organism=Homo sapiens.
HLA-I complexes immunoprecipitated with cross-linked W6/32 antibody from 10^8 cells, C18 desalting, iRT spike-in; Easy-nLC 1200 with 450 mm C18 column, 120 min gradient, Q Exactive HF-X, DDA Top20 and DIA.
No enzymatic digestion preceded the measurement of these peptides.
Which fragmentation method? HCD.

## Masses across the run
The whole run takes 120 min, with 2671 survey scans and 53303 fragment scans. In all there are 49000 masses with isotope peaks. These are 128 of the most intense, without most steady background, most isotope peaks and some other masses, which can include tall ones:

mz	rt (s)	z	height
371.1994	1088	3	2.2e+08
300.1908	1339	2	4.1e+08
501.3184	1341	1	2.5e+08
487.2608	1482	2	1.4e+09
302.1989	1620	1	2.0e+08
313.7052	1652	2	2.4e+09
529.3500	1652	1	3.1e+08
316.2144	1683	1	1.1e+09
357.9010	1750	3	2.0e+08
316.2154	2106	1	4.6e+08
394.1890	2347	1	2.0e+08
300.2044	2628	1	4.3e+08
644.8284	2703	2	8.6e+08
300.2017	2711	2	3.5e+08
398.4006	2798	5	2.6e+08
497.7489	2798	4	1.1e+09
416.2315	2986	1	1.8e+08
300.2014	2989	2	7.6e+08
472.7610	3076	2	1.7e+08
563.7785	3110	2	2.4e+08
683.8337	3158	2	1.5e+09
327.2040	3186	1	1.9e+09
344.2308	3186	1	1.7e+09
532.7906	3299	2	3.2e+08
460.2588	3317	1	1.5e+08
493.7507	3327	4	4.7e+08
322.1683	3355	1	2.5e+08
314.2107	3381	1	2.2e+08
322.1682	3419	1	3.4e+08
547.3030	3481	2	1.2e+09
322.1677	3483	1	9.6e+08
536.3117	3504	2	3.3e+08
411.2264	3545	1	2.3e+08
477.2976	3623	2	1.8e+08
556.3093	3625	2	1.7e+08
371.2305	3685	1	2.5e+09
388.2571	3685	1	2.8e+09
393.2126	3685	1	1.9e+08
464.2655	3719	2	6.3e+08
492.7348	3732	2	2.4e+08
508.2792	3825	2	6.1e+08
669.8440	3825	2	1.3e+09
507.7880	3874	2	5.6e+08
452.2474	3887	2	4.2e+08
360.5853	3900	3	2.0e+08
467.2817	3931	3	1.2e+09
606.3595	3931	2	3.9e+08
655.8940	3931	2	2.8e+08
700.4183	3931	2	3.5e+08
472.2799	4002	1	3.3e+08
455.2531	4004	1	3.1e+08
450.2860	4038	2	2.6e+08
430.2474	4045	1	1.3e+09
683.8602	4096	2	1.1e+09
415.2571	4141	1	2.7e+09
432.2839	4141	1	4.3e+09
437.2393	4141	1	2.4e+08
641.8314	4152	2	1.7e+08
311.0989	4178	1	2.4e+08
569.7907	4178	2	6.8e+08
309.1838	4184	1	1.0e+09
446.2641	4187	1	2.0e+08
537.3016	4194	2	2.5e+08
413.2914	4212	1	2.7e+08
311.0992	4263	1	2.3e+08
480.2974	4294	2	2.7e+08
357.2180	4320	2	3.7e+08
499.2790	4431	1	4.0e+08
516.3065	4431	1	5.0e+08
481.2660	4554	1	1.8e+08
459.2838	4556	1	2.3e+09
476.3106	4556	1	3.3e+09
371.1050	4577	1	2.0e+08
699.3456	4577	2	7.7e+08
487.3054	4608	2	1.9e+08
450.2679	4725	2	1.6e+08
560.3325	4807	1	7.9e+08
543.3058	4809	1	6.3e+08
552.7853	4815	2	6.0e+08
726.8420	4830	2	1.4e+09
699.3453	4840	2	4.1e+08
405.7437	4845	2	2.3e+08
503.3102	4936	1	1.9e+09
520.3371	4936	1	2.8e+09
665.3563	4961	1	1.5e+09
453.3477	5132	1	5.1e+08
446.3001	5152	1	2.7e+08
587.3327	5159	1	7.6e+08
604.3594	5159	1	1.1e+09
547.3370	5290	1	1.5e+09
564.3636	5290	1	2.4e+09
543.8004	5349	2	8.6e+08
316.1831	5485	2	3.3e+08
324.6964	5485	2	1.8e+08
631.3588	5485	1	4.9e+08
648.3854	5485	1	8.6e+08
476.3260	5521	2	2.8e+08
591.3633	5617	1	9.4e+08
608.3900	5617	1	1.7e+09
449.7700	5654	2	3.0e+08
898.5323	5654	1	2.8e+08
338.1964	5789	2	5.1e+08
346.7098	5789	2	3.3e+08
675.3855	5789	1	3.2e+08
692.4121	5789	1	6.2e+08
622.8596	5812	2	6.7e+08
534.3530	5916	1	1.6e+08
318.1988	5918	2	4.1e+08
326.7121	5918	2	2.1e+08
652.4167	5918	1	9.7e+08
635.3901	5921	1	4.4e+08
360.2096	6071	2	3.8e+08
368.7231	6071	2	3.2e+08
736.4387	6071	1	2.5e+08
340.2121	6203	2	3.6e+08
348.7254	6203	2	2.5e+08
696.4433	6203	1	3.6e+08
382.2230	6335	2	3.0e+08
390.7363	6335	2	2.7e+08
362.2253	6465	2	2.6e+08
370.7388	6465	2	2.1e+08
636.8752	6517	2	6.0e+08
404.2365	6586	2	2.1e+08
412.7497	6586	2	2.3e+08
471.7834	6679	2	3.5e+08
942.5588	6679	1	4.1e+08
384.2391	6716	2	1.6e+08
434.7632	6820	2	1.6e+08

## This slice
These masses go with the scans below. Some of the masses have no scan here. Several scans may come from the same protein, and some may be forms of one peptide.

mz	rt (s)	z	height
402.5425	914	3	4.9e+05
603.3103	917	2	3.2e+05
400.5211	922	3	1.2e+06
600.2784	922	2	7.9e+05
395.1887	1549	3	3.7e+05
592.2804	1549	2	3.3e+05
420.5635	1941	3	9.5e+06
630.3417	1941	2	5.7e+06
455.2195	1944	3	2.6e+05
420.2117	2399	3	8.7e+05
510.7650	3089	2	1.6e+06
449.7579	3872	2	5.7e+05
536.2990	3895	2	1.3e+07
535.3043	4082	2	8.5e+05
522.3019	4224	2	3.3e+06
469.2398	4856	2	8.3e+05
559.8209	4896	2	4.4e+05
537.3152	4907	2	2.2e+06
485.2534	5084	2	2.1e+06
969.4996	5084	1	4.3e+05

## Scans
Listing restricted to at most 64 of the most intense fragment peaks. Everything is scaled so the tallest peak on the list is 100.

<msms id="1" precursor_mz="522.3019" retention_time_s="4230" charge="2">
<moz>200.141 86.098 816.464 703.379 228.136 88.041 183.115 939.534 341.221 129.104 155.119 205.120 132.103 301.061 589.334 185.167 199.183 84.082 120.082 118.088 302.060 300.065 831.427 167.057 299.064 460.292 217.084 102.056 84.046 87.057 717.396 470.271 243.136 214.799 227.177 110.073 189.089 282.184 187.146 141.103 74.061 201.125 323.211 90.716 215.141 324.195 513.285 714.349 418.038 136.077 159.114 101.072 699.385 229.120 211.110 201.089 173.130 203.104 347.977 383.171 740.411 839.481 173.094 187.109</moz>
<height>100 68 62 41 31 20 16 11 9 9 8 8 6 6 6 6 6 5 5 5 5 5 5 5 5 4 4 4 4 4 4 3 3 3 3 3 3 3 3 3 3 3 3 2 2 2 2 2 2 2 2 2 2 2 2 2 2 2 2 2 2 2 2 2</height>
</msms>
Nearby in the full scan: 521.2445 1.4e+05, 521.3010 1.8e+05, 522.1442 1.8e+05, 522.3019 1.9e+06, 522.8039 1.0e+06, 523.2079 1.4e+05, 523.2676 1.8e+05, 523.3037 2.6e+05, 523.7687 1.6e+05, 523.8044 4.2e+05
Explained peaks: y_1 118.088, y_2 205.120, y_4 460.292, y_5 589.334, y_6 703.379, y_7 816.464, b_2 228.136, b_3 341.221, b_6 740.411, b_7 839.481, y_2-H2O 187.109, b_2-NH3 211.110, b_3-H2O 323.211, b_3-NH3 324.195, a_1 87.057, a_2 200.141, int(LL-CO) 199.183, int(LL) 227.177, int(LLNE) 470.271, int(LNER) 513.285, immonium E-H2O 84.046, immonium L/I 86.098, immonium E 102.056
Suggested sequence: NLLNERVSV (high)

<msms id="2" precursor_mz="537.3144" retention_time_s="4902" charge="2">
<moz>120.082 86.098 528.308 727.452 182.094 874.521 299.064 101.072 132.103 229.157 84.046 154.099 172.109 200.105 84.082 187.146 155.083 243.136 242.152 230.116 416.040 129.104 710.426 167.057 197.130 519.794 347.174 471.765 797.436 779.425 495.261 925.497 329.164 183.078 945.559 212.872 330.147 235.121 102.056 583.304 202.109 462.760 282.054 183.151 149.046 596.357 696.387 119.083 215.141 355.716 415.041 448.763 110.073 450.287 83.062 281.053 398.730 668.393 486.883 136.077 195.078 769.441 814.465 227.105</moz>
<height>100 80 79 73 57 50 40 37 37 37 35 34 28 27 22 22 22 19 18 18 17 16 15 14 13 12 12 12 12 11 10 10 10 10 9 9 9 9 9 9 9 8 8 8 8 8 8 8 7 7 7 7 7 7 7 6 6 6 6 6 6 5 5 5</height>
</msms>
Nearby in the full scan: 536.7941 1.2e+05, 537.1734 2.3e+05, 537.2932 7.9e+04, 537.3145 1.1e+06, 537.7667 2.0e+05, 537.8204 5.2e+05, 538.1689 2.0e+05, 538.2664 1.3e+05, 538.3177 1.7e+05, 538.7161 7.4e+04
Explained peaks: y_1 132.103, y_6 727.452, y_7 874.521, y_8 945.559, b_2 200.105, b_3 347.174, b_7 814.465, b_8 2+ 471.765, y_2-H2O 242.152, y_2-NH3 243.136, y_6-NH3 710.426, y_6-NH3 2+ 355.716, b_2-H2O 182.094, b_2-NH3 183.078, b_3-H2O 329.164, b_3-NH3 330.147, b_5-NH3 583.304, b_6-NH3 696.387, b_7-NH3 797.436, b_7-H2O 2+ 398.730, b_8-NH3 925.497, b_8-H2O 2+ 462.760, a_1 101.072, a_2 172.109, p-H2O 2+ 528.308, int(IT-CO) 187.146, int(IT-H2O) 197.130, int(IT) 215.141, int(TQ) 230.116, int(PRITQ) 596.357, immonium Q-NH3 84.046, immonium L/I 86.098, immonium F 120.082
Suggested sequence: QAFPRITQL (high)

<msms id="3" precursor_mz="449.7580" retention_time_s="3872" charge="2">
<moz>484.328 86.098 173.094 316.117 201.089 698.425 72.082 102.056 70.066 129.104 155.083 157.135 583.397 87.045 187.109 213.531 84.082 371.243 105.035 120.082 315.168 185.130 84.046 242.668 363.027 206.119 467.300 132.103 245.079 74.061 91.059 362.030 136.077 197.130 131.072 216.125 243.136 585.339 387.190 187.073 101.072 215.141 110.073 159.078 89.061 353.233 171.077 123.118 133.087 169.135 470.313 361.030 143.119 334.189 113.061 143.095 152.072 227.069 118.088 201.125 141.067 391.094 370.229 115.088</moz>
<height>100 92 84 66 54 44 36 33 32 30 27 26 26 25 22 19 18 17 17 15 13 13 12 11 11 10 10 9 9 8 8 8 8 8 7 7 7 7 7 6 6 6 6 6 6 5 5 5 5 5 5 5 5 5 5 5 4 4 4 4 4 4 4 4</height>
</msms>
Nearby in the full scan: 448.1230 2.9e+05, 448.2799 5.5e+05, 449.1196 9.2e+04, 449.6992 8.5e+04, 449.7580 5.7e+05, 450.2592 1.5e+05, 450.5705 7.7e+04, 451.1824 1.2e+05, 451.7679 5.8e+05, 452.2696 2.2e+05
Explained peaks: y_1 132.103, y_4 484.328, y_4 2+ 242.668, y_5 583.397, y_6 698.425, b_2 201.089, b_3 316.117, y_4-NH3 467.300, a_2 173.094, int(VP-CO) 169.135, int(VP) 197.130, int(ED-H2O) 227.069, int(ED) 245.079, int(PVR) 353.233, immonium P 70.066, immonium V 72.082, immonium E-H2O 84.046, immonium L/I 86.098, immonium E 102.056
Suggested sequence: AEDVPVRI (high)

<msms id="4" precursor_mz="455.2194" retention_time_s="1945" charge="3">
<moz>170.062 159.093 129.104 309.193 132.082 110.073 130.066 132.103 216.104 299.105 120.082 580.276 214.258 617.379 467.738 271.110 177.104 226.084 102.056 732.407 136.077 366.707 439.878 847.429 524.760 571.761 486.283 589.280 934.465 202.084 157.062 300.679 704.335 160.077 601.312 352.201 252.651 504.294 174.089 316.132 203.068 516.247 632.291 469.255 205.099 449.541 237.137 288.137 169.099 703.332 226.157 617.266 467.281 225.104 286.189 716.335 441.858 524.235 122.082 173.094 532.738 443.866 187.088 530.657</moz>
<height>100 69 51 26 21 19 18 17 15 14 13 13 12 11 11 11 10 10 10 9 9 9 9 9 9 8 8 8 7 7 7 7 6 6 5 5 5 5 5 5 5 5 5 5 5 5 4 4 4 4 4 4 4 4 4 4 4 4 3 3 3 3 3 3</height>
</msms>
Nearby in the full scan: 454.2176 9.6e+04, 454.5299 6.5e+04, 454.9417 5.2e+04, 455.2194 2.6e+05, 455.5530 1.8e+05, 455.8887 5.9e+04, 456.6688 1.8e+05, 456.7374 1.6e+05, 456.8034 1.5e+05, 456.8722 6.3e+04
Explained peaks: y_1 132.103, y_5 617.379, y_5 2+ 309.193, y_6 732.407, y_6 2+ 366.707, y_7 847.429, y_8 934.465, y_8 2+ 467.738, y_9 2+ 524.760, y_10 2+ 589.280, b_2 316.132, y_5-NH3 2+ 300.679, y_9-NH3 2+ 516.247, y_10-H2O 2+ 580.276, a_2 288.137, p-NH3 3+ 449.541, int(SRNK) 486.283, immonium E 102.056, immonium W 159.093
Suggested sequence: WENSDDSRNKL (high)

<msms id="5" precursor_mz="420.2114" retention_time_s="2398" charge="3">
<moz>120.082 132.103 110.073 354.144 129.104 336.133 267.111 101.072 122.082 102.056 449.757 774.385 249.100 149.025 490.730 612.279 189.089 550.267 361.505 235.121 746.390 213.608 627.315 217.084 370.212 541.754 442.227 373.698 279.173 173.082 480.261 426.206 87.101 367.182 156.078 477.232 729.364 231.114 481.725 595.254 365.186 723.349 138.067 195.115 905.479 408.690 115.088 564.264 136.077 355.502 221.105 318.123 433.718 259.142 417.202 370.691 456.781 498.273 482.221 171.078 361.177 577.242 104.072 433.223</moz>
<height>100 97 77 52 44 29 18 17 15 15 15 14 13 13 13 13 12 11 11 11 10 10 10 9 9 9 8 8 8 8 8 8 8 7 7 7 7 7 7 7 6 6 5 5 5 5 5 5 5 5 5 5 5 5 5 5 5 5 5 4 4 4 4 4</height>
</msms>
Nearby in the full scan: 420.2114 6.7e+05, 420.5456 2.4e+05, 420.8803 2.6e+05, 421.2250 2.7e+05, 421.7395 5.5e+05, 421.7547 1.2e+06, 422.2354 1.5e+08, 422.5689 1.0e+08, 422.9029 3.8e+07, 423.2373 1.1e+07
Explained peaks: y_1 132.103, y_2 279.173, y_8 905.479, b_2 217.084, b_3 354.144, b_6 595.254, b_7 723.349, b_8 2+ 426.206, b_9 2+ 490.730, b_10 2+ 564.264, b_3-H2O 336.133, b_6-H2O 577.242, b_8-H2O 2+ 417.202, b_9-H2O 2+ 481.725, b_9-NH3 2+ 482.221, a_2 189.089, int(HP) 235.121, int(EH-H2O) 249.100, int(EH) 267.111, int(PGSK) 370.212, int(PGSKQ) 498.273, int(PGSKQE) 627.315, immonium Q 101.072, immonium E 102.056, immonium H 110.073, immonium F 120.082
Suggested sequence: SEHPGSKQEFL (high)

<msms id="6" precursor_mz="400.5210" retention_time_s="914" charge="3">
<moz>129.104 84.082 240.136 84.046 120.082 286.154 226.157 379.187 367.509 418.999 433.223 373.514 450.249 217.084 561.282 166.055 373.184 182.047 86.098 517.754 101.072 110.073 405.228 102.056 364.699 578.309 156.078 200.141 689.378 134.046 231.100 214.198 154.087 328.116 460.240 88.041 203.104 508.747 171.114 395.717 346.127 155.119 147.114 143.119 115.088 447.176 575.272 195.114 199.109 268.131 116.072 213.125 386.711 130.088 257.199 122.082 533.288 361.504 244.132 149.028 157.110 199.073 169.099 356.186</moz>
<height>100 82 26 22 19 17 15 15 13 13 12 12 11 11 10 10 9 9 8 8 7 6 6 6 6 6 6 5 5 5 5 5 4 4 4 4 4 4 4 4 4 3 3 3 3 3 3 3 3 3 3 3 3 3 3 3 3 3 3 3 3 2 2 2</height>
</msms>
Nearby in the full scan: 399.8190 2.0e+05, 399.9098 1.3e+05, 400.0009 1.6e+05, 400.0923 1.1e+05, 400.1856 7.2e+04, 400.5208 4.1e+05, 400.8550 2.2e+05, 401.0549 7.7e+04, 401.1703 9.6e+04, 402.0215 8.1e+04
Explained peaks: y_1 166.055, b_2 286.154, b_3 433.223, b_4 561.282, b_5 689.378, b_6 2+ 395.717, b_7 2+ 460.240, b_8 2+ 517.754, y_2-CH4SO 217.084, y_3-CH4SO 346.127, y_4-CH4SO 447.176, y_5-CH4SO 575.272, b_6-H2O 2+ 386.711, b_8-H2O 2+ 508.747, a_3 405.228, a_4 533.288, p-CH4SO 3+ 379.187, immonium E-H2O 84.046, immonium K-NH3 84.082, immonium D 88.041, immonium Q 101.072, immonium E 102.056, immonium F 120.082
Suggested sequence: REFQKTEDM(ox) (high)

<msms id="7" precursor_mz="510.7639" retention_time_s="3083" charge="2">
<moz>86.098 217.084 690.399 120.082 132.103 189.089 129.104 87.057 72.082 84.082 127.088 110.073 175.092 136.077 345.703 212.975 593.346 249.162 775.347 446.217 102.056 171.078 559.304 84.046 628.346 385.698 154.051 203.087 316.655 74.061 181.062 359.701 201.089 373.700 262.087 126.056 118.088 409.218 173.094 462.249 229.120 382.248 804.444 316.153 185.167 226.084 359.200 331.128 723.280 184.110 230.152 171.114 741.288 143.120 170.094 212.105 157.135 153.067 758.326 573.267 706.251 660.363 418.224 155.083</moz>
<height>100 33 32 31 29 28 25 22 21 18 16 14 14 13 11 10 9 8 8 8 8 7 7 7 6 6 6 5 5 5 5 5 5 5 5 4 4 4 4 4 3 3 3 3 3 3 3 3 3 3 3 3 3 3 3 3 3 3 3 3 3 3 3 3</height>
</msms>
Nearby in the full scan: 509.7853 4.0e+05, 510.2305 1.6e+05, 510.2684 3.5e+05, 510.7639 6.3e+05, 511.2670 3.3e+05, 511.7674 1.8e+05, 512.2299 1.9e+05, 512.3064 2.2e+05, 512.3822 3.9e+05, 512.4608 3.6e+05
Explained peaks: y_1 132.103, y_3 382.248, y_5 593.346, y_6 690.399, y_6 2+ 345.703, y_7 804.444, b_2 217.084, b_3 331.128, b_7-H2O 758.326, a_2 189.089, int(NP-CO) 184.110, int(NP) 212.105, int(PPNH) 446.217, int(PNHI) 462.249, int(PPNHI) 559.304, immonium E-H2O 84.046, immonium L/I 86.098, immonium N 87.057, immonium E 102.056, immonium H 110.073
Suggested sequence: SENPPNHIL (high)

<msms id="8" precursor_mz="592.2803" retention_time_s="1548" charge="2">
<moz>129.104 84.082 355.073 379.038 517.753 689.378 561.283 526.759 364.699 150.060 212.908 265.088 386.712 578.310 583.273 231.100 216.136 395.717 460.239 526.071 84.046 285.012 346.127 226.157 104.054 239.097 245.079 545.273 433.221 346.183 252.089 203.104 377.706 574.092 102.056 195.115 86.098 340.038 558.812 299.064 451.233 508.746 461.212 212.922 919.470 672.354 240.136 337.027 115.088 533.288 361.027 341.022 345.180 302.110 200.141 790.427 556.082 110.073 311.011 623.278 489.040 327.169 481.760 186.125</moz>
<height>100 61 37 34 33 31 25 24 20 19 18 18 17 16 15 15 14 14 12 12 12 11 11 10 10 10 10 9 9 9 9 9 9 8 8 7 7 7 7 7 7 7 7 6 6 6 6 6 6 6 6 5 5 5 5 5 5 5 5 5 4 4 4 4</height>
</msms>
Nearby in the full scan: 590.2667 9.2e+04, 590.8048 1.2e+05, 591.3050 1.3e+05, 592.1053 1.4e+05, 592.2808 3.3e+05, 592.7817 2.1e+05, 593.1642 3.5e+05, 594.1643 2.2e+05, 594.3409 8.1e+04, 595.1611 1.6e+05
Relative to scan 6, this peptide measures about 16.00 Da lighter. The peaks in common include scan 6's b_3, b_4, b_5, b_6 2+, b_7 2+ and b_8 2+. Shifted by that mass: scan 6's y_1 to 150.060.
Explained peaks: y_1 150.060, y_2 265.088, y_5 623.278, b_3 433.221, b_4 561.283, b_5 689.378, b_6 790.427, b_6 2+ 395.717, b_7 919.470, b_7 2+ 460.239, b_8 2+ 517.753, b_5-NH3 672.354, b_6-H2O 2+ 386.712, b_7-H2O 2+ 451.233, b_8-H2O 2+ 508.746, a_4 533.288, p-H2O 2+ 583.273, int(TED) 346.127, immonium E-H2O 84.046, immonium K-NH3 84.082, immonium E 102.056, immonium M 104.054
Suggested sequence: REFQKTEDM (high)

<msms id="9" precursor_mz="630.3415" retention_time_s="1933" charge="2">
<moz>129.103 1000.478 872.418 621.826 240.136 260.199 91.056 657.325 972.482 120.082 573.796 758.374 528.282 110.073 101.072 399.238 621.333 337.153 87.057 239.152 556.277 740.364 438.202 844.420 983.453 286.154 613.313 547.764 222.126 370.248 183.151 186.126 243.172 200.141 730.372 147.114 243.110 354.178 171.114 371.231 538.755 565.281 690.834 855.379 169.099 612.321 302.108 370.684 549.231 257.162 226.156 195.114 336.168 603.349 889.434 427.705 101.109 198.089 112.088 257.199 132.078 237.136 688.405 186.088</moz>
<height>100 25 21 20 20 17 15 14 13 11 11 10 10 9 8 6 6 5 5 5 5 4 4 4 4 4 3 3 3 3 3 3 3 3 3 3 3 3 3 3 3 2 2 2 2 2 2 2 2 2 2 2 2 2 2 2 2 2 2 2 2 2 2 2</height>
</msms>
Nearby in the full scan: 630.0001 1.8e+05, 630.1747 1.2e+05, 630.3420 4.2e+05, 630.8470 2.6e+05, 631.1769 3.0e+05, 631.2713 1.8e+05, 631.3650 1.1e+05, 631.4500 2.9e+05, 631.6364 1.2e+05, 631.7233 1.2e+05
Explained peaks: y_2 260.199, y_5 603.349, b_2 286.154, b_3 399.238, b_4 528.282, b_5 657.325, b_6 758.374, b_7 872.418, b_8 1000.478, y_2-NH3 243.172, y_3-H2O 370.248, b_6-H2O 740.364, b_6-H2O 2+ 370.684, b_7-H2O 2+ 427.705, b_8-NH3 983.453, b_9-NH3 2+ 556.277, a_6 730.372, a_7 844.420, a_8 972.482, p-H2O 2+ 621.333, p-NH3 2+ 621.826, immonium N 87.057, immonium Q 101.072, immonium K 101.109, immonium R-NH3 112.088
Suggested sequence: RELEETNQKL (high)

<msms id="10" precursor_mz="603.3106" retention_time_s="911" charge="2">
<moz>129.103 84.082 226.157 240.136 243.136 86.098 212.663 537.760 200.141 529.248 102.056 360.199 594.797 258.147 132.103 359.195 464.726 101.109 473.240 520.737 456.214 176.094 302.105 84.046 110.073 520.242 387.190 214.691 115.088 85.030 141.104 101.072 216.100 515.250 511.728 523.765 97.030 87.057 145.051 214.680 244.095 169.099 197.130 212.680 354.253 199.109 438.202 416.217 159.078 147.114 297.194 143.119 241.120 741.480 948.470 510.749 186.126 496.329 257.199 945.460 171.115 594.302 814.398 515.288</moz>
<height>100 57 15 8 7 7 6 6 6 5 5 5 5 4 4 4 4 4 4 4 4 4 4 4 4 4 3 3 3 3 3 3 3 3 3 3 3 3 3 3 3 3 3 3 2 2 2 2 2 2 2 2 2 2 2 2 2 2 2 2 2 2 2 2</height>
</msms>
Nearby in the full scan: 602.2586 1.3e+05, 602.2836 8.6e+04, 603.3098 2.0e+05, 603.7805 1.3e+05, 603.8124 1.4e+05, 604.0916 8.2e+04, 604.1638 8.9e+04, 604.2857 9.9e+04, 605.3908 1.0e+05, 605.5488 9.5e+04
Explained peaks: y_1 132.103, y_8 948.470, b_2 258.147, b_3 387.190, b_4 515.288, b_6 2+ 359.195, b_7 2+ 416.217, b_8 2+ 473.240, b_9 2+ 537.760, y_2-H2O 243.136, b_2-H2O 240.136, b_2-NH3 241.120, b_7-NH3 814.398, b_8-NH3 2+ 464.726, b_9-NH3 2+ 529.248, a_1 101.109, p-H2O 2+ 594.302, p-NH3 2+ 594.797, immonium E-H2O 84.046, immonium K-NH3 84.082, immonium L/I 86.098, immonium N 87.057, immonium E 102.056
Suggested sequence: KEEKTTNNEL (high)

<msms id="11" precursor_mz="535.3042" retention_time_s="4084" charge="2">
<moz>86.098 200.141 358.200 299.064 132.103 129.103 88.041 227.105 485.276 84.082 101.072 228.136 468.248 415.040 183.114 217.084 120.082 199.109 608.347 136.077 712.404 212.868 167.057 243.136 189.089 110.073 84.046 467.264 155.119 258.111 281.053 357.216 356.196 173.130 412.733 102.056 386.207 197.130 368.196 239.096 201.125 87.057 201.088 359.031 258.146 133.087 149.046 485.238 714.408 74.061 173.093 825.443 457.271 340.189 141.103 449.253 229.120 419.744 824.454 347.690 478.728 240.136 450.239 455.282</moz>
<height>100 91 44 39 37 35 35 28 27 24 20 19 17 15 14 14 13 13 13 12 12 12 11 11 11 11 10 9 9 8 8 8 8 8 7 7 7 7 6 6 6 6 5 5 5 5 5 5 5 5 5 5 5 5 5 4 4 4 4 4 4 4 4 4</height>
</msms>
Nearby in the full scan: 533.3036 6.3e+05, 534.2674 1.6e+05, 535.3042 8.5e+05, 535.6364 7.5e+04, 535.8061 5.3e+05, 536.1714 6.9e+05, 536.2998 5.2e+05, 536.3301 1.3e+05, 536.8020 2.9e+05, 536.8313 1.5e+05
Explained peaks: y_1 132.103, y_3 358.200, y_4 457.271, y_6 714.408, b_2 228.136, b_3 356.196, b_4 485.238, b_6 712.404, y_2-H2O 243.136, y_3-H2O 340.189, y_7-H2O 824.454, y_7-NH3 825.443, y_7-H2O 2+ 412.733, a_1 87.057, a_2 200.141, int(VP) 197.130, int(PE-CO) 199.109, int(PE) 227.105, int(EK-H2O) 240.136, int(QE) 258.111, int(EK) 258.146, int(EKV) 357.216, int(QEK-H2O) 368.196, int(QEK) 386.207, int(QEKV) 485.276, immonium E-H2O 84.046, immonium K-NH3 84.082, immonium L/I 86.098, immonium Q 101.072, immonium E 102.056
Suggested sequence: NLQEKVPEL (high)

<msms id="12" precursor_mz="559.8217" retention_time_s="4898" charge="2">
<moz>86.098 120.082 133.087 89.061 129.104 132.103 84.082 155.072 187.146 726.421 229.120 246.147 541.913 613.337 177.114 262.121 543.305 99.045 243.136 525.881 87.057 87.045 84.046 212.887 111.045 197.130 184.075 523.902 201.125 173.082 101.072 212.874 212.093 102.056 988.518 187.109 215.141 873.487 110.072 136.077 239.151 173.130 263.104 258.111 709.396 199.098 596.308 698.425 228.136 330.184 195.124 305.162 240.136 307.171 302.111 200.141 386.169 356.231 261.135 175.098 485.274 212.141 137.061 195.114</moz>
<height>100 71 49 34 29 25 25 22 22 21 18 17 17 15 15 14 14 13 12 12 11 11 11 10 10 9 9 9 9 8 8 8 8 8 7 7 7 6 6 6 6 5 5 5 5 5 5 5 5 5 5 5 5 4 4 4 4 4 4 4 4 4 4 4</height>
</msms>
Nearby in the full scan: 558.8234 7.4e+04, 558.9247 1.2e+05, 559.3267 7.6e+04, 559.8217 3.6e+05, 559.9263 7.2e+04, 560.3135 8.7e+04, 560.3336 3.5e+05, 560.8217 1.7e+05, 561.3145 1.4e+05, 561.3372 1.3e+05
Explained peaks: y_1 132.103, y_2 246.147, b_3 356.231, b_4 485.274, b_5 613.337, b_5 2+ 307.171, b_6 726.421, b_7 873.487, y_2-H2O 228.136, y_2-NH3 229.120, b_5-NH3 596.308, b_6-NH3 709.396, a_6 698.425, int(QEQ) 386.169, immonium E-H2O 84.046, immonium K-NH3 84.082, immonium L/I 86.098, immonium N 87.057, immonium Q 101.072, immonium E 102.056, immonium F 120.082
Suggested sequence: KVQEQIFNL (fairly high); else KLQDQIFNL (very low)

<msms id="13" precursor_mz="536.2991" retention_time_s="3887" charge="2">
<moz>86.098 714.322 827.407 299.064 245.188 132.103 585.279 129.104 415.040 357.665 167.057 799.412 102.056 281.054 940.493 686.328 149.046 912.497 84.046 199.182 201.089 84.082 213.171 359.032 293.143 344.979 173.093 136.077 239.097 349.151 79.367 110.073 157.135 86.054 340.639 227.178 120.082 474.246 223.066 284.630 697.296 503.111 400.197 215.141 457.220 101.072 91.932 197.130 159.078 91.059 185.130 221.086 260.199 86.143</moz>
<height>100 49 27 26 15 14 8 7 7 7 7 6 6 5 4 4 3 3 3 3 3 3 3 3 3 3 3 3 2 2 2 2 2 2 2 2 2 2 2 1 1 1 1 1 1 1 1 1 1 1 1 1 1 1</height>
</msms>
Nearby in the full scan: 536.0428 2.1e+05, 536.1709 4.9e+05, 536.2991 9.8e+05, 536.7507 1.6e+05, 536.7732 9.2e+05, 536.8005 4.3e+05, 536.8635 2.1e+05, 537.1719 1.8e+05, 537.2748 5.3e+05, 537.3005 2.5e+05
Explained peaks: y_1 132.103, y_2 245.188, b_3 400.197, b_4 457.220, b_5 585.279, b_5 2+ 293.143, b_6 714.322, b_6 2+ 357.665, b_7 827.407, b_8 940.493, y_2-H2O 227.178, b_5-NH3 2+ 284.630, b_6-NH3 697.296, b_6-NH3 2+ 349.151, a_6 686.328, a_7 799.412, a_8 912.497, immonium E-H2O 84.046, immonium L/I 86.098, immonium Q 101.072, immonium E 102.056
Suggested sequence: RENGQEILL (high)

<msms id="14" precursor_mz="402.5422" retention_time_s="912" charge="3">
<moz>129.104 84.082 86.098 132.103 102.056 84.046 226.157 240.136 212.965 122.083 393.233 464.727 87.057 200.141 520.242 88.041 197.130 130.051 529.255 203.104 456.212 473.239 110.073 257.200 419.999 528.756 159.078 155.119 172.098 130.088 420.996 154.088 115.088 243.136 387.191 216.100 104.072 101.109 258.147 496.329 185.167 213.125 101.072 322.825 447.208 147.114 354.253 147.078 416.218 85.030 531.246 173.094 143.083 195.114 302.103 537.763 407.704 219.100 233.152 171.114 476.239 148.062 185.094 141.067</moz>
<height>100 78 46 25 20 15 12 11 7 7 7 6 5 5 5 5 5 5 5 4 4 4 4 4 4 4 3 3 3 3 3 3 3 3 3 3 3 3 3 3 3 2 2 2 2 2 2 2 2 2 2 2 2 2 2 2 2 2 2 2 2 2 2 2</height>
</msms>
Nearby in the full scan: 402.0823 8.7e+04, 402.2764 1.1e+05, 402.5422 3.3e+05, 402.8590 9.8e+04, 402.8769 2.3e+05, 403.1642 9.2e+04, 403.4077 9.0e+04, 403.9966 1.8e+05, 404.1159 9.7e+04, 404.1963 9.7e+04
The same neutral mass as scan 10, in a different charge state and at about the same time. The peaks in common include that scan's b_2, b_3, b_7 2+, b_8 2+, b_9 2+ and y_1.
Explained peaks: y_1 132.103, b_2 258.147, b_3 387.191, b_7 2+ 416.218, b_8 2+ 473.239, b_9 2+ 537.763, y_2-H2O 243.136, b_2-H2O 240.136, b_3-H2O 2+ 185.094, b_7-NH3 2+ 407.704, b_8-NH3 2+ 464.727, b_9-H2O 2+ 528.756, a_1 101.109, immonium E-H2O 84.046, immonium K-NH3 84.082, immonium L/I 86.098, immonium N 87.057, immonium E 102.056, b_9-H2O 2+ isotope 529.255
Suggested sequence: KEEKTTNNEL (high)

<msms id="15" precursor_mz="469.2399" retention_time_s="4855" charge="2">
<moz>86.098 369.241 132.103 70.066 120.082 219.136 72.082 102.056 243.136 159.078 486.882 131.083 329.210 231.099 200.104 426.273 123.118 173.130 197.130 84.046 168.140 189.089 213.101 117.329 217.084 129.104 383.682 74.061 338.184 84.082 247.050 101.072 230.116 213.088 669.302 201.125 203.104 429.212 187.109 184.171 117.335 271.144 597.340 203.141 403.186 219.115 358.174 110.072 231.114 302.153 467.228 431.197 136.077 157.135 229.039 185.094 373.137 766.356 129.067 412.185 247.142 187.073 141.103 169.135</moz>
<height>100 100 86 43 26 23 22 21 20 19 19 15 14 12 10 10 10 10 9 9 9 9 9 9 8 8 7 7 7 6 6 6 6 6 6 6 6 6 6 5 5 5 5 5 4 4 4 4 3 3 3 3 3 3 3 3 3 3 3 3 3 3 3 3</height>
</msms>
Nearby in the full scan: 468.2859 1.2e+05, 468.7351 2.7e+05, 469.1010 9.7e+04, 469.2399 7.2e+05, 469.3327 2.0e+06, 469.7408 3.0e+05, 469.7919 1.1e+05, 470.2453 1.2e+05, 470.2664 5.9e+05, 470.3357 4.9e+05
Explained peaks: y_1 132.103, b_2 159.078, b_3 230.116, b_4 358.174, b_5 429.212, y_2-H2O 243.136, b_5-NH3 412.185, a_2 131.083, int(AAQ) 271.144, immonium T 74.061, immonium E-H2O 84.046, immonium L/I 86.098, immonium Q 101.072, immonium E 102.056, immonium F 120.082
Suggested sequence: SAAQAFTEL (high)

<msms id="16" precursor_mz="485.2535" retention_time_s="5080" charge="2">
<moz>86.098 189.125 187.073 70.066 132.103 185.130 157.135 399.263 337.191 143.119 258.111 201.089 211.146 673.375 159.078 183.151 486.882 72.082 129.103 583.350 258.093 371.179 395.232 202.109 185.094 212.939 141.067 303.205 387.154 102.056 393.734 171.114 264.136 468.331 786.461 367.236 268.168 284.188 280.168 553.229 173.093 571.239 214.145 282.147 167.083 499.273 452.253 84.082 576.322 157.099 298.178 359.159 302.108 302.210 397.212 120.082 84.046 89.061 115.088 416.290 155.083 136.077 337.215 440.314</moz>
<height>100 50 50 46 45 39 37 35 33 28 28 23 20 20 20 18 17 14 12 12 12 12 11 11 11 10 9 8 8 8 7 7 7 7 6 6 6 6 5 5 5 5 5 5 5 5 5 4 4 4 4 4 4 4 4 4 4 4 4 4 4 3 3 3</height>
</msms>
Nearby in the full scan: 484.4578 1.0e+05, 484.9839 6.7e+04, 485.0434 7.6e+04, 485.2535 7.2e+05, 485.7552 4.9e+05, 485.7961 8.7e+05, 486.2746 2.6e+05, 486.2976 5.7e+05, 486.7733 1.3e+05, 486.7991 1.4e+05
Explained peaks: y_1 132.103, y_2 189.125, y_3 302.210, y_4 399.263, y_6 583.350, b_2 187.073, b_3 258.111, b_4 387.154, b_6 571.239, y_2-H2O 171.114, b_6-H2O 553.229, a_2 159.078, a_4 359.159, int(PS-CO) 157.099, int(PS-H2O) 167.083, int(EA-CO) 173.093, int(PL-CO) 183.151, int(PS) 185.094, int(EA) 201.089, int(PL) 211.146, int(PSP-H2O) 264.136, int(PLG) 268.168, int(SPL-H2O) 280.168, int(PSP) 282.147, int(SPL) 298.178, int(PSPL) 395.232, int(PSPLG) 452.253, immonium P 70.066, immonium E-H2O 84.046, immonium L/I 86.098, immonium E 102.056
Suggested sequence: GEAEPSPLGL (high)

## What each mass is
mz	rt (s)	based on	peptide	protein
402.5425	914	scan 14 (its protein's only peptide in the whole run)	KEEKTTNNEL	CCDC112 (rests on one peptide)
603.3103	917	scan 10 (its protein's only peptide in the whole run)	KEEKTTNNEL	CCDC112 (rests on one peptide)
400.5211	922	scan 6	REFQKTEDM(ox)	LRCH3
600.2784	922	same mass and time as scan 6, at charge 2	REFQKTEDM(ox)	LRCH3
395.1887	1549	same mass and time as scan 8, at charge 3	REFQKTEDM	LRCH3
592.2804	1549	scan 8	REFQKTEDM	LRCH3
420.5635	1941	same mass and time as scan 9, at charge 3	RELEETNQKL	CDR2
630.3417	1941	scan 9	RELEETNQKL	CDR2
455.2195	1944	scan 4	WENSDDSRNKL	EML4
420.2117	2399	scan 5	SEHPGSKQEFL	G2E3
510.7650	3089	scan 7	SENPPNHIL	SNRPA
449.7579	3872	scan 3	AEDVPVRI	TTC3
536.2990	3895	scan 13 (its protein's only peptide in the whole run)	RENGQEILL	CHD2 (rests on one peptide)
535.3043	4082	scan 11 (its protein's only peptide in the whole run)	NLQEKVPEL	TMEM17 (rests on one peptide)
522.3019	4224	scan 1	NLLNERVSV	TBCD
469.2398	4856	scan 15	SAAQAFTEL	TTC3
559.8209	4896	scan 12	KVQEQIFNL	JADE1
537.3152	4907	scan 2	QAFPRITQL	TBCD
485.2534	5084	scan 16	GEAEPSPLGL	CHKA
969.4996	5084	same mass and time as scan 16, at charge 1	GEAEPSPLGL	CHKA

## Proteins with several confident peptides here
- Scans 1 and 2: 2 peptides of Tubulin-specific chaperone D (TBCD, Q9BTW9). These scans cover residues 964-972 and 1033-1041 of its 1192 residues.
- Scans 3 and 15: 2 peptides of E3 ubiquitin-protein ligase TTC3 (TTC3, P53804). These scans cover residues 508-516 and 1943-1950 of its 2025 residues.